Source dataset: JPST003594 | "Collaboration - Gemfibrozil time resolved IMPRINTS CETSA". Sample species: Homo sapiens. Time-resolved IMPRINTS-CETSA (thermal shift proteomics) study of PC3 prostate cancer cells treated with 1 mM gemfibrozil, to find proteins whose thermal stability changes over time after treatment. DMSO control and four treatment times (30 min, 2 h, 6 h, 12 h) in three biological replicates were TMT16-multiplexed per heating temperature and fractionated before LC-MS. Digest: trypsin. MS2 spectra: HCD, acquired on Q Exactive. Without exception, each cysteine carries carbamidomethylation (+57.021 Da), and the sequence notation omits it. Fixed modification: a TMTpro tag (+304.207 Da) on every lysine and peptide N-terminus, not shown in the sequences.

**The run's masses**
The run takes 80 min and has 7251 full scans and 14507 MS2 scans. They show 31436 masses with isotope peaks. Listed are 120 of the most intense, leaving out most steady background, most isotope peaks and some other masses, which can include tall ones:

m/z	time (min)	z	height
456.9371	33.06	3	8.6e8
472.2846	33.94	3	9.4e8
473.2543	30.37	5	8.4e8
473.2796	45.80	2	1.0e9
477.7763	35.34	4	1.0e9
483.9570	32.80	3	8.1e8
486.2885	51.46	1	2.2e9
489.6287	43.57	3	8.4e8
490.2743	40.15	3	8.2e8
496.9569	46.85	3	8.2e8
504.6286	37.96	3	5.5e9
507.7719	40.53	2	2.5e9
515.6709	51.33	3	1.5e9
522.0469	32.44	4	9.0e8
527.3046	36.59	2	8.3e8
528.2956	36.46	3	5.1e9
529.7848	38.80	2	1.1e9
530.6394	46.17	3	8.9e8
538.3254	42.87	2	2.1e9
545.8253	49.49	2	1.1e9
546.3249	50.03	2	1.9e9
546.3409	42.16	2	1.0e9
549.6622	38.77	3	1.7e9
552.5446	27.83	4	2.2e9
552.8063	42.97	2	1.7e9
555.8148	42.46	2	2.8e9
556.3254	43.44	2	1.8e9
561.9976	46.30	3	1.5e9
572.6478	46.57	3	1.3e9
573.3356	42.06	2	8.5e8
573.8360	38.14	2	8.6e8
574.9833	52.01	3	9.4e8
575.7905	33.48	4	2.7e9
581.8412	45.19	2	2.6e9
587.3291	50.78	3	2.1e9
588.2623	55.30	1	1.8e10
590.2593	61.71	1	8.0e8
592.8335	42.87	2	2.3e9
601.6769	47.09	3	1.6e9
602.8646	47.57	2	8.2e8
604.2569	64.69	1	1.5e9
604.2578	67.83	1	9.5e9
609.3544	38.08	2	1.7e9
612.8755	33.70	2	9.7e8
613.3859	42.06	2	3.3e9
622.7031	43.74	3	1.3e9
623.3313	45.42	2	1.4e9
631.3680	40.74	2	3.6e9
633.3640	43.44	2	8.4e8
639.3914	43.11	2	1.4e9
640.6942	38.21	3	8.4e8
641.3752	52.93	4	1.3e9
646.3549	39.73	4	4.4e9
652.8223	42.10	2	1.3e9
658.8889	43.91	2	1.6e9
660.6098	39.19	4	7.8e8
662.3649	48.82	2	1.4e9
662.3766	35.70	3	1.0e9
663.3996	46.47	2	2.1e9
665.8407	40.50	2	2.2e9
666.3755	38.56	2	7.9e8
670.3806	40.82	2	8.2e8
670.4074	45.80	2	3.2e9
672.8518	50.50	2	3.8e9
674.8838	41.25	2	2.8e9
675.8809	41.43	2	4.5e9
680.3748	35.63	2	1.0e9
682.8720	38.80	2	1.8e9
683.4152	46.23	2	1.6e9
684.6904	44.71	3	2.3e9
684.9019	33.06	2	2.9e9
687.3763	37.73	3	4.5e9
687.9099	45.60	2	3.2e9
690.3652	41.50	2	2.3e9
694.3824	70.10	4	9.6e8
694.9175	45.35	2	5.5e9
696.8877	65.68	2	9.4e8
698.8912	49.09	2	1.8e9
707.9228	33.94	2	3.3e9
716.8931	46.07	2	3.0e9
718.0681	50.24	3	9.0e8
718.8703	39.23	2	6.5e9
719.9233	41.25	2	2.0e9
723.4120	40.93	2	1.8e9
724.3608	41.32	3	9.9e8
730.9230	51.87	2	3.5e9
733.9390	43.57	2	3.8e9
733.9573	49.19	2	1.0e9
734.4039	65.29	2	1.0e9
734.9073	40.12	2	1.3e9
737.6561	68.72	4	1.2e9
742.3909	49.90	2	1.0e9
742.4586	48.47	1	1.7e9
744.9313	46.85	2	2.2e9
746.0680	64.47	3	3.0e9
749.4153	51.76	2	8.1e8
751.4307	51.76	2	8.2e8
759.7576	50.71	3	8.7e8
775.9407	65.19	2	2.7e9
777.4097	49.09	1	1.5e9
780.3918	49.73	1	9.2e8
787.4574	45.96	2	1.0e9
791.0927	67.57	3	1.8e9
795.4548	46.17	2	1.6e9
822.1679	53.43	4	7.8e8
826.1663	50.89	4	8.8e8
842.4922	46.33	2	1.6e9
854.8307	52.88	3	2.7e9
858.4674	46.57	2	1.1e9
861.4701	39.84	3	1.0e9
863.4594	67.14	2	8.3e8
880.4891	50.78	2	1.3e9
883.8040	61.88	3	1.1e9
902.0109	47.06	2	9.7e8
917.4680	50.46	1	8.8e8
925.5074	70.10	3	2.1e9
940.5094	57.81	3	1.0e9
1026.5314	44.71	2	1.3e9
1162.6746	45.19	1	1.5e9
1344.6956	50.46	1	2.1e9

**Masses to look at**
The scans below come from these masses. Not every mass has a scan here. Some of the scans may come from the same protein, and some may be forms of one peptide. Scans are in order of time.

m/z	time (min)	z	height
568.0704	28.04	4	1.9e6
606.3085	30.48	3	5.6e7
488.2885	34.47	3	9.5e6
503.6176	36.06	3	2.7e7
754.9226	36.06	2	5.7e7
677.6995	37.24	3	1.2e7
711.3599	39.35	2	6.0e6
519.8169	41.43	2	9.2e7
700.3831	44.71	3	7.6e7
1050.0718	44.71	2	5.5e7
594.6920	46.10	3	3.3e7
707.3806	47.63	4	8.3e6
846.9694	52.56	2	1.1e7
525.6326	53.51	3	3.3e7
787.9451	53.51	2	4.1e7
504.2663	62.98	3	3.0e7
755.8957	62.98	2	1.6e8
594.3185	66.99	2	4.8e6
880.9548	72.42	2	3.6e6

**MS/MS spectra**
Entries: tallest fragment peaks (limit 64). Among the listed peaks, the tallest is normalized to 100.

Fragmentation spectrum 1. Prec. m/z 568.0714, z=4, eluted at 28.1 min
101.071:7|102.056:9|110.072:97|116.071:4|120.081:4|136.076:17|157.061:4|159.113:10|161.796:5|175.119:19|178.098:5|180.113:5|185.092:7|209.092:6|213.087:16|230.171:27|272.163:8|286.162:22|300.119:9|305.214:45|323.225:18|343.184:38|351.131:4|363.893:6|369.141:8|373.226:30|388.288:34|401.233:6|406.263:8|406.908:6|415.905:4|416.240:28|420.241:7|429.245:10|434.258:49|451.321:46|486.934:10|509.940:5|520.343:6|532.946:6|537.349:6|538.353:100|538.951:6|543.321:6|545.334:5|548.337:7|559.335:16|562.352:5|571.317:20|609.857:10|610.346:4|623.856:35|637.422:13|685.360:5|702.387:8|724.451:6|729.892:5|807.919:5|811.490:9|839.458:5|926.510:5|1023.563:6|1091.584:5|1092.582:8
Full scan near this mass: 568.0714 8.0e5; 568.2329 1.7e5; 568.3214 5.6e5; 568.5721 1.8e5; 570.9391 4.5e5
Annotated peaks: 451.321 -> y1, 538.353 -> y2, 637.422 -> y3, 724.451 -> y4, 811.490 -> y5, 926.510 -> y6, 1023.563 -> y7, 434.258 -> b1, 571.317 -> b2, 286.162 -> b2^2, 685.360 -> b3, 343.184 -> b3^2, 559.335 -> b4^2, 373.226 -> b4^3, 623.856 -> b5^2, 416.240 -> b5^3, 729.892 -> b7^2, 486.934 -> b7^3, 520.343 -> y2-H2O, 807.919 -> b9-H2O^2, 406.263 -> a1, 543.321 -> a2, 185.092 -> internal PD-CO, 213.087 -> internal PD, 300.119 -> internal PDS, 562.352 -> internal KE, 102.056 -> imm E, 110.072 -> imm H, 305.214 -> cleaved tag
Candidate sequences:
1. EHNKEPDSSVSK, 99%
Source protein: Splicing regulatory glutamine/lysine-rich protein 1 (SREK1, Q8WXA9)

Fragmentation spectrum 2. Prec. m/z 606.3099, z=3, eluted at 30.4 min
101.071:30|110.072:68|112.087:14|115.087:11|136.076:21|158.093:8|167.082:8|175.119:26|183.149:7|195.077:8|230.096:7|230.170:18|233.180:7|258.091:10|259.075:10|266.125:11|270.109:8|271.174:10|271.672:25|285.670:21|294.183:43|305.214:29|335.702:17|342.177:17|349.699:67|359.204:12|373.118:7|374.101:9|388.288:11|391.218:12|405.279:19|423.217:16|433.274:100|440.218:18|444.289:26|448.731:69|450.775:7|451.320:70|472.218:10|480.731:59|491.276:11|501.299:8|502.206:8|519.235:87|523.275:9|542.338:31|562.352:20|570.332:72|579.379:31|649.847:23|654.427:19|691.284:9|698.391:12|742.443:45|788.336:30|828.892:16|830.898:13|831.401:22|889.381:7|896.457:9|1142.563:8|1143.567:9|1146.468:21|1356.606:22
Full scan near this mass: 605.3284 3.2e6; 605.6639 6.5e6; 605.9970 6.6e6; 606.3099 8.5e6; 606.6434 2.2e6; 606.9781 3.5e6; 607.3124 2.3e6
Annotated peaks: 175.119 -> y1, 359.204 -> y3, 519.235 -> y4, 691.284 -> y6, 788.336 -> y7, 889.381 -> y8, 1146.468 -> y10, 1356.606 -> y12, 649.847 -> b9^2, 158.093 -> y1-NH3, 342.177 -> y3-NH3, 502.206 -> y4-NH3, 271.174 -> b2-NH3^2, 654.427 -> b3-NH3, 270.109 -> internal PGD, 373.118 -> internal DCP, 112.087 -> imm R-NH3, 305.214 -> cleaved tag
Candidate sequences:
1. RPLPCTPGDCPSR, 99%
Source protein: E3 ubiquitin-protein ligase CBL (CBL, P22681)

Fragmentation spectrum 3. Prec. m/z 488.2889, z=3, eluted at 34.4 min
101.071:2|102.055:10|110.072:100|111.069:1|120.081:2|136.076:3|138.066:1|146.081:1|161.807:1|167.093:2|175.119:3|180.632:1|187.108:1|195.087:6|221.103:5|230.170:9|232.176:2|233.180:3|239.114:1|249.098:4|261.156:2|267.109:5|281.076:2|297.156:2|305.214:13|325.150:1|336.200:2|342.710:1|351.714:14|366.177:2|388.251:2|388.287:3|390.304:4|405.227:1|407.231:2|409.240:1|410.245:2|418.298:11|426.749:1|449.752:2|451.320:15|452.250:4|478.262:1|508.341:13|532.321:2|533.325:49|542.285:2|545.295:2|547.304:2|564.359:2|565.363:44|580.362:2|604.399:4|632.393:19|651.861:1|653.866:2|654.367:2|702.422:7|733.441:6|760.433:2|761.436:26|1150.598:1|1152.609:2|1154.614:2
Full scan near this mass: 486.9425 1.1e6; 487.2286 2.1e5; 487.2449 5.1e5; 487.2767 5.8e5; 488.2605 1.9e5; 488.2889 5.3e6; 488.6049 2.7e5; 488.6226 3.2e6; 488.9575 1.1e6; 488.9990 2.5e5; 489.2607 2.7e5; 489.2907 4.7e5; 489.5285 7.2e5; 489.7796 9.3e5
Annotated peaks: 451.320 -> y1, 508.341 -> y2, 565.363 -> y3, 702.422 -> y4, 351.714 -> y4^2, 418.298 -> b1, 533.325 -> b2, 632.393 -> b3, 761.436 -> b4, 449.752 -> b5^2, 478.262 -> b6^2, 407.231 -> y5-H2O^2, 390.304 -> a1, 604.399 -> a3, 733.441 -> a4, 167.093 -> internal HG-CO, 195.087 -> internal HG, 239.114 -> internal EH-CO, 249.098 -> internal EH-H2O, 267.109 -> internal EH, 366.177 -> internal VEH, 102.055 -> imm E, 110.072 -> imm H, 305.214 -> cleaved tag
Candidate sequences:
1. IDVEHGGK, 99%
Source protein: Sequestosome-1 (SQSTM1, Q13501)

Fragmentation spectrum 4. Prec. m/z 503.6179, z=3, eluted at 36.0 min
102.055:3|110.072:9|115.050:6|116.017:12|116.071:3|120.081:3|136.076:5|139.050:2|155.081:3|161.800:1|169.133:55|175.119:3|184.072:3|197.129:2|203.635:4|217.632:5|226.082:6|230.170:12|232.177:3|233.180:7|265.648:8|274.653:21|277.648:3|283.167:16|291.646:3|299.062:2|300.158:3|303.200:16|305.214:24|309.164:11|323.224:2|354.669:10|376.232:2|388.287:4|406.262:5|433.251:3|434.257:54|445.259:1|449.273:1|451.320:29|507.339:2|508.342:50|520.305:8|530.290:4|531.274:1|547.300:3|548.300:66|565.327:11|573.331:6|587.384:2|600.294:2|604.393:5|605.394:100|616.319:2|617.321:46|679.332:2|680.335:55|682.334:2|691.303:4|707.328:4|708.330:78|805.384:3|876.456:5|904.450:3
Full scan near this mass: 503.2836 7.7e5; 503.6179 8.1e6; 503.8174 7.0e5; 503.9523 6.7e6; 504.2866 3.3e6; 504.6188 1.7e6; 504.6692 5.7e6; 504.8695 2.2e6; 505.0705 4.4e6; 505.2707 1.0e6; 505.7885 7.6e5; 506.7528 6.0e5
Annotated peaks: 451.320 -> y1, 508.342 -> y2, 605.394 -> y3, 303.200 -> y3^2, 434.257 -> b1, 548.300 -> b2, 708.330 -> b3, 805.384 -> b4, 904.450 -> b5, 587.384 -> y3-H2O, 530.290 -> b2-H2O, 531.274 -> b2-NH3, 691.303 -> b3-NH3, 406.262 -> a1, 520.305 -> a2, 680.335 -> a3, 876.456 -> a5, 155.081 -> internal PG, 169.133 -> internal PV-CO, 197.129 -> internal PV, 102.055 -> imm E, 305.214 -> cleaved tag
Candidate sequences:
1. ENCPVPGK, 99%
Source protein: Thymidine kinase, cytosolic (TK1, P04183)

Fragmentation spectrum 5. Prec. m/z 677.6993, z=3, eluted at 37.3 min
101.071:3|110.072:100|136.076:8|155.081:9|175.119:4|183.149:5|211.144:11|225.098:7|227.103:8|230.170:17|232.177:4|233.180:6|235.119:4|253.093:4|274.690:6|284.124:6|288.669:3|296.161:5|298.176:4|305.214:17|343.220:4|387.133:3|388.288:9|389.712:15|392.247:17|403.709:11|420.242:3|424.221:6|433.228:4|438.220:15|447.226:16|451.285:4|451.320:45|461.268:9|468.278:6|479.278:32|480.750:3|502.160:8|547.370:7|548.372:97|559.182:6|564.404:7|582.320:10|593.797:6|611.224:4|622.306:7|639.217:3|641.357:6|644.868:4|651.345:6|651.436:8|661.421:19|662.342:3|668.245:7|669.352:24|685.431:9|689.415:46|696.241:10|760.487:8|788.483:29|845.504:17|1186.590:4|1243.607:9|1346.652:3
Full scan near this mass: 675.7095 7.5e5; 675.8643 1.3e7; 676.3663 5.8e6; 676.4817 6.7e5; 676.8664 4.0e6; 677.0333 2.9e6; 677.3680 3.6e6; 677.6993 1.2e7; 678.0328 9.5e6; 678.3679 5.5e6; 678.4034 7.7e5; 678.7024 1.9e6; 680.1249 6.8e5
Annotated peaks: 451.320 -> y1, 548.372 -> y2, 274.690 -> y2^2, 685.431 -> y3, 343.220 -> y3^2, 480.750 -> y5^2, 1186.590 -> y7, 593.797 -> y7^2, 1243.607 -> y8, 622.306 -> y8^2, 392.247 -> b1, 479.278 -> b2, 689.415 -> b4, 788.483 -> b5, 845.504 -> b6, 1346.652 -> b10, 461.268 -> b2-H2O, 451.285 -> a2, 661.421 -> a4, 760.487 -> a5, 155.081 -> internal GP, 183.149 -> internal PL-CO, 211.144 -> internal PL, 225.098 -> internal DH-CO, 227.103 -> internal PE, 235.119 -> internal HP, 253.093 -> internal DH, 284.124 -> internal GPE, 298.176 -> internal SPL, 387.133 -> internal PEC, 502.160 -> internal PECD, 639.217 -> internal PECDH, 110.072 -> imm H, 305.214 -> cleaved tag
Candidate sequences:
1. SSPLVGPECDHPK, 99%
Source protein: E3 ubiquitin-protein ligase CBL (CBL, P22681)

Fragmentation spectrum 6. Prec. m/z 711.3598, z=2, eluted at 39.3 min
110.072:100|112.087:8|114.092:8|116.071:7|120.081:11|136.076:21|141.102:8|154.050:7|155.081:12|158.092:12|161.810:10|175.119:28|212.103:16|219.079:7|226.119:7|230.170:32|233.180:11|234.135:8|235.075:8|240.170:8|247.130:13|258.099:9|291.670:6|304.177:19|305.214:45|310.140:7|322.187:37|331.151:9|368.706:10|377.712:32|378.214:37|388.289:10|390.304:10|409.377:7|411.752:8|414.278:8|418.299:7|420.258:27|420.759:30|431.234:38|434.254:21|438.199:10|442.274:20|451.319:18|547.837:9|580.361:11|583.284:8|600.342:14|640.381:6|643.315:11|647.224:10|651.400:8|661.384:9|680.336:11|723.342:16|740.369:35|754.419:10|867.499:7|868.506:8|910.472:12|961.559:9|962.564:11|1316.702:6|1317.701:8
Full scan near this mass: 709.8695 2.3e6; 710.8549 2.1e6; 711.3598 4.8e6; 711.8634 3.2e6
Annotated peaks: no ion series assigned
Candidate sequences: no peptide assigned

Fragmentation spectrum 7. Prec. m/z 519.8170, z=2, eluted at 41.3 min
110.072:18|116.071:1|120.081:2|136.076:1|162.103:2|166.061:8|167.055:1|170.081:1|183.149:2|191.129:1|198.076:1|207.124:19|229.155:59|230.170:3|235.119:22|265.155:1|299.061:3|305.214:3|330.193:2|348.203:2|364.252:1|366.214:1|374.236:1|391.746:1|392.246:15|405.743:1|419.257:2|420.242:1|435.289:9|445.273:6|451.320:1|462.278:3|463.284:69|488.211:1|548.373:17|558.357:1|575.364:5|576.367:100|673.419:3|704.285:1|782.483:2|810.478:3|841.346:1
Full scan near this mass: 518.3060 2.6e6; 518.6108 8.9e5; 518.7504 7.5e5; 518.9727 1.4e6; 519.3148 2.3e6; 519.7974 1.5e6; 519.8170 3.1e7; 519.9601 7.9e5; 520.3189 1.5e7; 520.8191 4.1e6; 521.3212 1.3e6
Annotated peaks: 229.155 -> y2, 366.214 -> y3, 392.246 -> b1, 463.284 -> b2, 576.367 -> b3, 673.419 -> b4, 810.478 -> b5, 405.743 -> b5^2, 348.203 -> y3-H2O, 445.273 -> b2-H2O, 558.357 -> b3-H2O, 364.252 -> a1, 435.289 -> a2, 548.373 -> a3, 782.483 -> a5, 207.124 -> internal PH-CO, 235.119 -> internal PH, 110.072 -> imm H, 305.214 -> cleaved tag
Candidate sequences:
1. SAIPHPL, 90%
Source protein: COP9 signalosome complex subunit 2 (COPS2, P61201)

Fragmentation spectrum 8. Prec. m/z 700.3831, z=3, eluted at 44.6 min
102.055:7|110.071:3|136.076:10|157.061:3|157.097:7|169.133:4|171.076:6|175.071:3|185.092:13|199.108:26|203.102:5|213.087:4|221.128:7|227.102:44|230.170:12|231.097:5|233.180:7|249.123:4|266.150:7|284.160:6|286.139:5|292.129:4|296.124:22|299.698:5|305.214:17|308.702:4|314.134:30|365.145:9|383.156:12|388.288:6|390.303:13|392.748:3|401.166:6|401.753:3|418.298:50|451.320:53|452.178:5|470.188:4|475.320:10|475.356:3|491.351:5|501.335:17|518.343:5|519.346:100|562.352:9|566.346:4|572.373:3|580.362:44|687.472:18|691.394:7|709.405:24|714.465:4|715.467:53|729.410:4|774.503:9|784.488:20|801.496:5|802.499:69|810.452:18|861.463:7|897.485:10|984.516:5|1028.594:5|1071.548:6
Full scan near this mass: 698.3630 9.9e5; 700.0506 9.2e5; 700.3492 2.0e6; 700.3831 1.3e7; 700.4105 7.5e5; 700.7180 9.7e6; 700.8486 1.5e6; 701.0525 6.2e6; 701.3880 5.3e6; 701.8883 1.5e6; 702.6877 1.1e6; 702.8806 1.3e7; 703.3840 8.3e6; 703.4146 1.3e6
Annotated peaks: 451.320 -> y1, 580.362 -> y2, 709.405 -> y3, 810.452 -> y4, 897.485 -> y5, 984.516 -> y6, 1071.548 -> y7, 418.298 -> b1, 519.346 -> b2, 715.467 -> b4, 802.499 -> b5, 1028.594 -> b7, 562.352 -> y2-H2O, 691.394 -> y3-H2O, 501.335 -> b2-H2O, 784.488 -> b5-H2O, 390.303 -> a1, 491.351 -> a2, 687.472 -> a4, 774.503 -> a5, 157.061 -> internal SS-H2O, 157.097 -> internal SP-CO, 175.071 -> internal SS, 185.092 -> internal SP, 199.108 -> internal TP, 203.102 -> internal TE-CO, 213.087 -> internal TE-H2O, 227.102 -> internal PE, 231.097 -> internal TE, 266.150 -> internal PVS-H2O, 284.160 -> internal PVS, 296.124 -> internal SPE-H2O, 314.134 -> internal SPE, 401.166 -> internal SPES, 102.055 -> imm E, 305.214 -> cleaved tag
Candidate sequences:
1. LTPVSPESSSTEEK, 99%
Source protein: Sequestosome-1 (SQSTM1, Q13501)

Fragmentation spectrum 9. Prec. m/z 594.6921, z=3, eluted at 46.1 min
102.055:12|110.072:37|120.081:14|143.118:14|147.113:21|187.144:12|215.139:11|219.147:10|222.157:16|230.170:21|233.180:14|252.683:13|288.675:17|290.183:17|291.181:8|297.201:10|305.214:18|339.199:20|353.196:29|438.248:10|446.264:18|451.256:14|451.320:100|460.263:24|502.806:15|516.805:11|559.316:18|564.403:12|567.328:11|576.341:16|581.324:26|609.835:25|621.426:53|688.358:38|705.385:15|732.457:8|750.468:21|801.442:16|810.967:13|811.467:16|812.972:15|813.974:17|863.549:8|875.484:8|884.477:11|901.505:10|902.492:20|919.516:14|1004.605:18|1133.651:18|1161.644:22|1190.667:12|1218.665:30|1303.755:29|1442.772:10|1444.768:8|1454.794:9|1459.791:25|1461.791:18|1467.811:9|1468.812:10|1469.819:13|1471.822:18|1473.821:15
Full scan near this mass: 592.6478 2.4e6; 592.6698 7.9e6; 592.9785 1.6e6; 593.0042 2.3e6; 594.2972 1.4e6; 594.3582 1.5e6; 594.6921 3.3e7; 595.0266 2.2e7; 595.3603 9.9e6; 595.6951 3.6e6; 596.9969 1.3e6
Annotated peaks: 451.320 -> y1, 564.403 -> y2, 621.426 -> y3, 750.468 -> y4, 863.549 -> y5, 576.341 -> b2, 288.675 -> b2^2, 705.385 -> b3, 353.196 -> b3^2, 919.516 -> b5, 460.263 -> b5^2, 516.805 -> b6^2, 1161.644 -> b7, 581.324 -> b7^2, 1218.665 -> b8, 609.835 -> b8^2, 732.457 -> y4-H2O, 559.316 -> b2-NH3, 688.358 -> b3-NH3, 801.442 -> b4-NH3, 901.505 -> b5-H2O, 902.492 -> b5-NH3, 451.256 -> b5-H2O^2, 1133.651 -> a7, 1190.667 -> a8, 187.144 -> internal LT-CO, 215.139 -> internal LT, 102.055 -> imm E, 305.214 -> cleaved tag
Candidate sequences:
1. RDELTLEGIK, 99%
Source protein: Eukaryotic initiation factor 4A-III (EIF4A3, P38919)

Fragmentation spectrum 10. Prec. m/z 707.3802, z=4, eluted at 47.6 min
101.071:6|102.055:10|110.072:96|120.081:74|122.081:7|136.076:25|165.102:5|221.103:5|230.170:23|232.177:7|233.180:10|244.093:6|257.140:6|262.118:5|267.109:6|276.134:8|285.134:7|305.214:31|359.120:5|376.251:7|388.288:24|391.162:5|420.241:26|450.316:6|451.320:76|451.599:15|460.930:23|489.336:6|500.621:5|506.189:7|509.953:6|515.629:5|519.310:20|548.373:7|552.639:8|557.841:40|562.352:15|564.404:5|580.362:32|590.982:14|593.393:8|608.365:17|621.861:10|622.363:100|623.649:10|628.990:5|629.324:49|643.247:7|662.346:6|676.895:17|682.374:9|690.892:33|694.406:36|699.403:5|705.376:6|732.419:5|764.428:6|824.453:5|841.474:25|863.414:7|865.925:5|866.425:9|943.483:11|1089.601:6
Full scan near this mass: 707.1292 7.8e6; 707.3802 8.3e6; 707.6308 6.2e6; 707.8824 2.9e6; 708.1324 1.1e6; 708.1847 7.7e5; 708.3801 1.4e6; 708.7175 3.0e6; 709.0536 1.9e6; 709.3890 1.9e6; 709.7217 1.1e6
Annotated peaks: 451.320 -> y1, 580.362 -> y2, 694.406 -> y3, 841.474 -> y4, 420.241 -> b1, 519.310 -> b2, 682.374 -> b3, 557.841 -> b4^2, 622.363 -> b5^2, 690.892 -> b6^2, 460.930 -> b6^3, 764.428 -> b7^2, 509.953 -> b7^3, 552.639 -> b8^3, 590.982 -> b9^3, 943.483 -> b10^2, 629.324 -> b10^3, 662.346 -> b11^3, 562.352 -> y2-H2O, 824.453 -> y4-NH3, 244.093 -> internal QD, 257.140 -> internal HF-CO, 262.118 -> internal FN, 267.109 -> internal EH, 276.134 -> internal FQ, 285.134 -> internal HF, 359.120 -> internal QDD, 391.162 -> internal FQD, 506.189 -> internal FQDD, 101.071 -> imm Q, 102.055 -> imm E, 110.072 -> imm H, 120.081 -> imm F, 136.076 -> imm Y, 305.214 -> cleaved tag
Candidate sequences:
1. DVYKEHFQDDVFNEK isolated at M+1, 99%
Source protein: Nicotinamide phosphoribosyltransferase (NAMPT, P43490)

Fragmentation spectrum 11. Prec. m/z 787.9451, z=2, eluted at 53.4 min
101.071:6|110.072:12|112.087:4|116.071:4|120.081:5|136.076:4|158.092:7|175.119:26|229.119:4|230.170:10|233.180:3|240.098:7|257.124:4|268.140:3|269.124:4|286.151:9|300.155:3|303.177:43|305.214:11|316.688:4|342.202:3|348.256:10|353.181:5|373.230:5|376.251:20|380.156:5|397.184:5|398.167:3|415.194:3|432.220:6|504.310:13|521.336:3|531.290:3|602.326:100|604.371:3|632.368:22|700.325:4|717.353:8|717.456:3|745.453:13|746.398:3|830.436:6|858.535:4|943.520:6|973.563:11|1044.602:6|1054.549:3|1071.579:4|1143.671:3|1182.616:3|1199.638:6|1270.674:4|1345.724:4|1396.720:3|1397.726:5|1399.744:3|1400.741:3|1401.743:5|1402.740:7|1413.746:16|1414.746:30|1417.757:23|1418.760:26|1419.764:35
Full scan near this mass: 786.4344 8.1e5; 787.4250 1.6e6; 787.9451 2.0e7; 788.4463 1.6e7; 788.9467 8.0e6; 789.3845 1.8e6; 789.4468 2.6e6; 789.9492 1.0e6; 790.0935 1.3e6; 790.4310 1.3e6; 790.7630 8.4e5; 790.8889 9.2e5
Annotated peaks: 175.119 -> y1, 303.177 -> y2, 432.220 -> y3, 531.290 -> y4, 602.326 -> y5, 717.353 -> y6, 830.436 -> y7, 943.520 -> y8, 1071.579 -> y9, 1199.638 -> y10, 376.251 -> b1, 504.310 -> b2, 632.368 -> b3, 745.453 -> b4, 858.535 -> b5, 973.563 -> b6, 1044.602 -> b7, 1143.671 -> b8, 158.092 -> y1-NH3, 286.151 -> y2-NH3, 415.194 -> y3-NH3, 700.325 -> y6-NH3, 1054.549 -> y9-NH3, 1182.616 -> y10-NH3, 348.256 -> a1, 604.371 -> a3, 717.456 -> a4, 229.119 -> internal LD, 257.124 -> internal QQ, 300.155 -> internal LDA, 342.202 -> internal LLD, 101.071 -> imm Q, 112.087 -> imm R-NH3, 305.214 -> cleaved tag
Candidate sequences:
1. AQQLLDAVEQR, 99%
Source protein: Uncharacterized protein C1orf122 (C1orf122, Q6ZSJ8)

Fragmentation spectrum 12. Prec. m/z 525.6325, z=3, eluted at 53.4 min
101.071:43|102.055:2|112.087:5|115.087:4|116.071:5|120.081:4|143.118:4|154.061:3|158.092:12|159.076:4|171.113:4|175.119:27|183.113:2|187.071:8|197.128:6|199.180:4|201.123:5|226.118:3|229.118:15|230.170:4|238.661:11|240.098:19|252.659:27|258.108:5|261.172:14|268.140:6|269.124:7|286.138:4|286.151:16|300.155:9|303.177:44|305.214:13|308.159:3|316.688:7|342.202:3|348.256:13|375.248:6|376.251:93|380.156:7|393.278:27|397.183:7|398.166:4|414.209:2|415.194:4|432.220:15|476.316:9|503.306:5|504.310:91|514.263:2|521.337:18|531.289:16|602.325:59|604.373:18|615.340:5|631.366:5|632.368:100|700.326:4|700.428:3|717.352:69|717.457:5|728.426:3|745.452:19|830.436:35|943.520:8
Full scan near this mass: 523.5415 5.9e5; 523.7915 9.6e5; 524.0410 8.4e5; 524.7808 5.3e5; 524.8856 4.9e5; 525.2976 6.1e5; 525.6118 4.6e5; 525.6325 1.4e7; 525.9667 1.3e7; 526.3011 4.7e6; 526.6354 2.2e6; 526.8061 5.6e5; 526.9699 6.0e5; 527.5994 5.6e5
The same neutral mass as scan 11, at another charge and at about the same time. Recurring here: scan 11's y1, y2, y3, y4, y5, y6, y7 and y8.
Annotated peaks: 175.119 -> y1, 303.177 -> y2, 432.220 -> y3, 531.289 -> y4, 602.325 -> y5, 717.352 -> y6, 830.436 -> y7, 943.520 -> y8, 376.251 -> b1, 504.310 -> b2, 632.368 -> b3, 745.452 -> b4, 158.092 -> y1-NH3, 286.151 -> y2-NH3, 414.209 -> y3-H2O, 415.194 -> y3-NH3, 514.263 -> y4-NH3, 700.326 -> y6-NH3, 615.340 -> b3-NH3, 728.426 -> b4-NH3, 348.256 -> a1, 476.316 -> a2, 604.373 -> a3, 717.457 -> a4, 143.118 -> internal AV-CO, 159.076 -> internal DA-CO, 171.113 -> internal AV, 187.071 -> internal DA, 201.123 -> internal LD-CO, 229.118 -> internal LD, 240.098 -> internal EQ-H2O, 258.108 -> internal EQ, 286.138 -> internal DAV, 300.155 -> internal LDA, 342.202 -> internal LLD, 101.071 -> imm Q, 102.055 -> imm E, 112.087 -> imm R-NH3, 305.214 -> cleaved tag
Candidate sequences:
1. AQQLLDAVEQR, 99%
Source protein: Uncharacterized protein C1orf122 (C1orf122, Q6ZSJ8)

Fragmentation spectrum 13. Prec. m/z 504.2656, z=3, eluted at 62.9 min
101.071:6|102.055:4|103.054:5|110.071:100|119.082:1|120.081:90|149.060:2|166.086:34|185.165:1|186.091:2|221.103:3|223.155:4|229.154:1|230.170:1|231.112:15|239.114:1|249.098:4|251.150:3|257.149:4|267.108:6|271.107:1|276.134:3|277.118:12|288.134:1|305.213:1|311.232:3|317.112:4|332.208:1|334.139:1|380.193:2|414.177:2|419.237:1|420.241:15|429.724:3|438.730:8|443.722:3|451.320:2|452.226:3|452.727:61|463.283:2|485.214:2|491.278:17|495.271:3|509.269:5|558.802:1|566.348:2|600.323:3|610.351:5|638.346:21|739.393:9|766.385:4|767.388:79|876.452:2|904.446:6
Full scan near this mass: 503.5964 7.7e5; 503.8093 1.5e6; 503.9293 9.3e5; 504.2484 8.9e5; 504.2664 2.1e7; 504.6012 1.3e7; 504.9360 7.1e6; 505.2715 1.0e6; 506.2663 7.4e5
Annotated peaks: 166.086 -> y1, 420.241 -> b1, 491.278 -> b2, 638.346 -> b3, 767.388 -> b4, 904.446 -> b5, 452.727 -> b5^2, 509.269 -> b6^2, 558.802 -> b7^2, 276.134 -> y2-H2O, 277.118 -> y2-NH3, 443.722 -> b5-H2O^2, 600.323 -> b8-H2O^2, 463.283 -> a2, 610.351 -> a3, 739.393 -> a4, 876.452 -> a5, 223.155 -> internal HI-CO, 239.114 -> internal EH-CO, 249.098 -> internal EH-H2O, 251.150 -> internal HI, 267.108 -> internal EH, 380.193 -> internal EHI, 414.177 -> internal FEH, 485.214 -> internal AFEH, 101.071 -> imm Q, 102.055 -> imm E, 110.071 -> imm H, 120.081 -> imm F, 305.213 -> cleaved tag
Candidate sequences:
1. DAFEHIVTQF, 99%
Source protein: Nicotinamide phosphoribosyltransferase (NAMPT, P43490)

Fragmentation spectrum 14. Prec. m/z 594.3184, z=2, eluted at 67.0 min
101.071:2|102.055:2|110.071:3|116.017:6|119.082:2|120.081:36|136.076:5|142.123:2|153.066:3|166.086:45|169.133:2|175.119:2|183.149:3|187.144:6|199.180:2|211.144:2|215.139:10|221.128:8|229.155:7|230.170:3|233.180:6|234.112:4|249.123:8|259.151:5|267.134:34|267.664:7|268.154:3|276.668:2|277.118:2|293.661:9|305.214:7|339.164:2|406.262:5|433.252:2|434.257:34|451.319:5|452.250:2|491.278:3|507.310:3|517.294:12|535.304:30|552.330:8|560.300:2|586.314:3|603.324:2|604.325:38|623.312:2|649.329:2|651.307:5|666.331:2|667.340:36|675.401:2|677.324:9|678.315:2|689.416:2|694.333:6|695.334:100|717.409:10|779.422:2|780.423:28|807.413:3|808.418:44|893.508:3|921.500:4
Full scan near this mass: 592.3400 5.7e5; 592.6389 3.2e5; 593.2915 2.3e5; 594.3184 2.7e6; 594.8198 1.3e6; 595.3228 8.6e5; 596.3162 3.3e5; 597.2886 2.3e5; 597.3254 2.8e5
Annotated peaks: 166.086 -> y1, 267.134 -> y2, 434.257 -> b1, 535.304 -> b2, 695.334 -> b3, 808.418 -> b4, 921.500 -> b5, 249.123 -> y2-H2O, 517.294 -> b2-H2O, 677.324 -> b3-H2O, 406.262 -> a1, 507.310 -> a2, 667.340 -> a3, 780.423 -> a4, 893.508 -> a5, 187.144 -> internal IT-CO, 215.139 -> internal IT, 102.055 -> imm E, 120.081 -> imm F, 305.214 -> cleaved tag
Candidate sequences:
1. ETCLITF, 98%
Source protein: Staphylococcal nuclease domain-containing protein 1 (SND1, Q7KZF4)

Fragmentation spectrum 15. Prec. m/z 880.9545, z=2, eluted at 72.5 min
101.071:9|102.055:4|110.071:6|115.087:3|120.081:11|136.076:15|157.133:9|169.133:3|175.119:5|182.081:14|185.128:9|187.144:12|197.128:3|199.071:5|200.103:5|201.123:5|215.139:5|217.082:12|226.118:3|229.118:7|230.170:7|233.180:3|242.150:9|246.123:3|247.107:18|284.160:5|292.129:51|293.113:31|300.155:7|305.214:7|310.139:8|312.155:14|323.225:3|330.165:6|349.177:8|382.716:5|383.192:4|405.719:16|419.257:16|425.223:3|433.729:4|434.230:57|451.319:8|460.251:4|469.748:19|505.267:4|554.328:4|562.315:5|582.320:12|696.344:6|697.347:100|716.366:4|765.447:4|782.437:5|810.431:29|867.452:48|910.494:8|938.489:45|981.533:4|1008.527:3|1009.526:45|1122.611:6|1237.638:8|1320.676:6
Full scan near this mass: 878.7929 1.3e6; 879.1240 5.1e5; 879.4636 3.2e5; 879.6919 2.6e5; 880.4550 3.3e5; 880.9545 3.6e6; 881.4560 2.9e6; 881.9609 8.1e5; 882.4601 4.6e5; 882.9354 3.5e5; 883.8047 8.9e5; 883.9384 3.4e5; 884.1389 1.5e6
Annotated peaks: 182.081 -> y1, 310.139 -> y2, 419.257 -> b1, 582.320 -> b2, 697.347 -> b3, 810.431 -> b4, 867.452 -> b5, 938.489 -> b6, 1009.526 -> b7, 1122.611 -> b8, 1237.638 -> b9, 292.129 -> y2-H2O, 293.113 -> y2-NH3, 1320.676 -> b10-H2O, 554.328 -> a2, 782.437 -> a4, 910.494 -> a6, 981.533 -> a7, 157.133 -> internal AL-CO, 185.128 -> internal AL, 187.144 -> internal TI-CO, 197.128 -> internal TI-H2O, 199.071 -> internal DT-H2O, 200.103 -> internal GAA, 201.123 -> internal DI-CO, 215.139 -> internal TI, 217.082 -> internal DT, 229.118 -> internal DI, 242.150 -> internal IQ, 300.155 -> internal ALD, 312.155 -> internal LDT-H2O, 330.165 -> internal LDT, 101.071 -> imm Q, 136.076 -> imm Y, 305.214 -> cleaved tag
Candidate sequences:
1. NYDIGAALDTIQY, 99%
Source protein: Sequestosome-1 (SQSTM1, Q13501)

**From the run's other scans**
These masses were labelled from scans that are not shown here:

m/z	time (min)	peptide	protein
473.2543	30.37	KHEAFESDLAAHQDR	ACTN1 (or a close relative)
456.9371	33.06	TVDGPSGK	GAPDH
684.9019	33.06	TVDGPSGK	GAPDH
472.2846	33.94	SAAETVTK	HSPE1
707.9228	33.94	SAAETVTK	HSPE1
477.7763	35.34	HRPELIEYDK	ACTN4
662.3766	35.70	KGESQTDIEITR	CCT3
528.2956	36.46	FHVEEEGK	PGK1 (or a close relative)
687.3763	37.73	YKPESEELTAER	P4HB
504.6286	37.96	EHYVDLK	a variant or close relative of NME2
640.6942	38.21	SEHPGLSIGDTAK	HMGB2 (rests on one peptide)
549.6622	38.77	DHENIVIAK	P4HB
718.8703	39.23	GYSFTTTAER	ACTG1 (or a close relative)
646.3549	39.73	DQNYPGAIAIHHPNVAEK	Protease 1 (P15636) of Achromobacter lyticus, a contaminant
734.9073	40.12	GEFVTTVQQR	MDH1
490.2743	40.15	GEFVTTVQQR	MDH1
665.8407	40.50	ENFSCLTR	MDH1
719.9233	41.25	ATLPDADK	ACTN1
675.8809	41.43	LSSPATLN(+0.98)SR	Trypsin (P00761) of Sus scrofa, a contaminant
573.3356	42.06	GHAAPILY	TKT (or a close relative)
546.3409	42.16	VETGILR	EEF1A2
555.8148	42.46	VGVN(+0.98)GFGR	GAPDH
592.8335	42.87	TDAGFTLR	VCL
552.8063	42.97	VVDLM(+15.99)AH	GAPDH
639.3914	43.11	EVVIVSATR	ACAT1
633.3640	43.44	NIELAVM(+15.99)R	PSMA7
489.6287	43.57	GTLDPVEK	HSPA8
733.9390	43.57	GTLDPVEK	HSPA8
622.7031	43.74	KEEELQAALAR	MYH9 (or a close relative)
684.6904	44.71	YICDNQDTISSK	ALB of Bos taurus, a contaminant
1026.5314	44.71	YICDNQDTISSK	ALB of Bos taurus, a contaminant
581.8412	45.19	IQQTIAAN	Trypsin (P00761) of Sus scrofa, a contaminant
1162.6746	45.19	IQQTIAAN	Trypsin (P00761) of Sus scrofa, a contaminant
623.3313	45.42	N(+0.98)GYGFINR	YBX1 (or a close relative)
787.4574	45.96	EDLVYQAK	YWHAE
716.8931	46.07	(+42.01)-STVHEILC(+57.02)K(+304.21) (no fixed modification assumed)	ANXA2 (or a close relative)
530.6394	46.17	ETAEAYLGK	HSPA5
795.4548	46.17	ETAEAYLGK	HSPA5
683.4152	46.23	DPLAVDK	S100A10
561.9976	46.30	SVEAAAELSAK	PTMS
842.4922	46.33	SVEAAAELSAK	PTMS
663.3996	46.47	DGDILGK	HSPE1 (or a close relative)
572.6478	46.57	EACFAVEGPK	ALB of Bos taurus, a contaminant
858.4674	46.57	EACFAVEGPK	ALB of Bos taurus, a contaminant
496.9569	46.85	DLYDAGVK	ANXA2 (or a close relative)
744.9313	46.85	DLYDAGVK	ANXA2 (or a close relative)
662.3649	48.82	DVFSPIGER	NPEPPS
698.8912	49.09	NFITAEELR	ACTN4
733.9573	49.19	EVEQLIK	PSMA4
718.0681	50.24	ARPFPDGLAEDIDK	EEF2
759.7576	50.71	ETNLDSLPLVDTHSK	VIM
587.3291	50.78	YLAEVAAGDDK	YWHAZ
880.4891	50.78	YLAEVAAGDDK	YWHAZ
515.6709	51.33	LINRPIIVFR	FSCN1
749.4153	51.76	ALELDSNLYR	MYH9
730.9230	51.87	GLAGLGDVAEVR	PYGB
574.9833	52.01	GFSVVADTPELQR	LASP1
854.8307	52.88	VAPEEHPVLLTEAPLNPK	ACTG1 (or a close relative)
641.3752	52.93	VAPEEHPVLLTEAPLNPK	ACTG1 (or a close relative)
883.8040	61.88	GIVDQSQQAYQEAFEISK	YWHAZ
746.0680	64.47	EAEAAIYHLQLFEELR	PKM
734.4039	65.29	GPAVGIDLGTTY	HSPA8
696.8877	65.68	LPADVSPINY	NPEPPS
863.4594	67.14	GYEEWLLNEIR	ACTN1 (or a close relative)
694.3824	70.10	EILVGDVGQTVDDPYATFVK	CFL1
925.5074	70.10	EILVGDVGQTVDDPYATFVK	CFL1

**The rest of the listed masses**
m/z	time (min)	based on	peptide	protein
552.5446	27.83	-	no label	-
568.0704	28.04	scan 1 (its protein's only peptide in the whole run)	EHNKEPDSSVSK	SREK1 (rests on one peptide)
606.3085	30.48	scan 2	RPLPCTPGDCPSR	CBL
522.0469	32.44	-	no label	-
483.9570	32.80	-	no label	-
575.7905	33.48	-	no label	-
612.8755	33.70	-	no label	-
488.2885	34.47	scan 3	IDVEHGGK	SQSTM1
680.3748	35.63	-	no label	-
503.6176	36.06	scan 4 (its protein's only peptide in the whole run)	ENCPVPGK	TK1 (rests on one peptide)
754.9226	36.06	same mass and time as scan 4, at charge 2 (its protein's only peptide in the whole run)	ENCPVPGK	TK1 (rests on one peptide)
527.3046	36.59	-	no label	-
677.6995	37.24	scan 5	SSPLVGPECDHPK	CBL
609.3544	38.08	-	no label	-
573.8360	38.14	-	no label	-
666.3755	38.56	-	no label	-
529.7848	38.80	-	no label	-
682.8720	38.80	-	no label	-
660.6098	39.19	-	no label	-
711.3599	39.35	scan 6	no label	-
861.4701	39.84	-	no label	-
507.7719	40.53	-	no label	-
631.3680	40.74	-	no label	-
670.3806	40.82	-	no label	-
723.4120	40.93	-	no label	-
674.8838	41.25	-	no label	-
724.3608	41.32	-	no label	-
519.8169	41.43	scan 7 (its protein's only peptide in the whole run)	SAIPHPL	COPS2 (rests on one peptide)
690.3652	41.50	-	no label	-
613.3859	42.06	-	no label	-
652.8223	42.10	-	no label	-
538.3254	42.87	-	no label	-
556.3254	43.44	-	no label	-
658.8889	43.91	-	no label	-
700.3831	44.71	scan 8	LTPVSPESSSTEEK	SQSTM1
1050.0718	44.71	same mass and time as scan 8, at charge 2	LTPVSPESSSTEEK	SQSTM1
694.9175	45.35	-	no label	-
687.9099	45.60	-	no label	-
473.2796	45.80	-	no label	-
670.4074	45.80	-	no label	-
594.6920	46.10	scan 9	RDELTLEGIK	EIF4A3
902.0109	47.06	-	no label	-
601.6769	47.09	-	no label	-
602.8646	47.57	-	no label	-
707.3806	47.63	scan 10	DVYKEHFQDDVFNEK isolated at M+1	NAMPT
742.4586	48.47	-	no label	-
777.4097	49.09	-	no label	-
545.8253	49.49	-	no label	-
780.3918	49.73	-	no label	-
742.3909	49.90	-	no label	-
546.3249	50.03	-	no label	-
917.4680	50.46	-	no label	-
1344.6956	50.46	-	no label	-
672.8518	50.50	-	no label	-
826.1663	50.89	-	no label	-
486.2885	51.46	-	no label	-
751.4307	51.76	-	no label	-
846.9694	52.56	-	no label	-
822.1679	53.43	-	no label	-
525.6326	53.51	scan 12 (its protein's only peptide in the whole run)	AQQLLDAVEQR	C1orf122 (rests on one peptide)
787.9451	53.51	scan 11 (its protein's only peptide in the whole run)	AQQLLDAVEQR	C1orf122 (rests on one peptide)
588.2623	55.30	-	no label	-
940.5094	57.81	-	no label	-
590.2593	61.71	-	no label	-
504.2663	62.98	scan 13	DAFEHIVTQF	NAMPT
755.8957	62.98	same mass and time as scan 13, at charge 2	DAFEHIVTQF	NAMPT
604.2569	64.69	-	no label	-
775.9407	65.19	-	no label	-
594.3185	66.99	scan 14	ETCLITF	SND1
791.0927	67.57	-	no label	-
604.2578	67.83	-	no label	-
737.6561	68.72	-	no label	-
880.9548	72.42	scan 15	NYDIGAALDTIQY	SQSTM1

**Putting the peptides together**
- Scans 2 and 5: 2 peptides of E3 ubiquitin-protein ligase CBL (CBL, P22681). These scans cover residues 563-575 and 651-663 of its 906 residues.
- Scans 3, 8 and 15: 3 peptides of Sequestosome-1 (SQSTM1, Q13501). These scans cover residues 257-264, 268-281 and 421-433 of its 440 residues.
- Scans 10 and 13: 2 peptides of Nicotinamide phosphoribosyltransferase (NAMPT, P43490). These scans cover residues 85-99 and 260-269 of its 491 residues.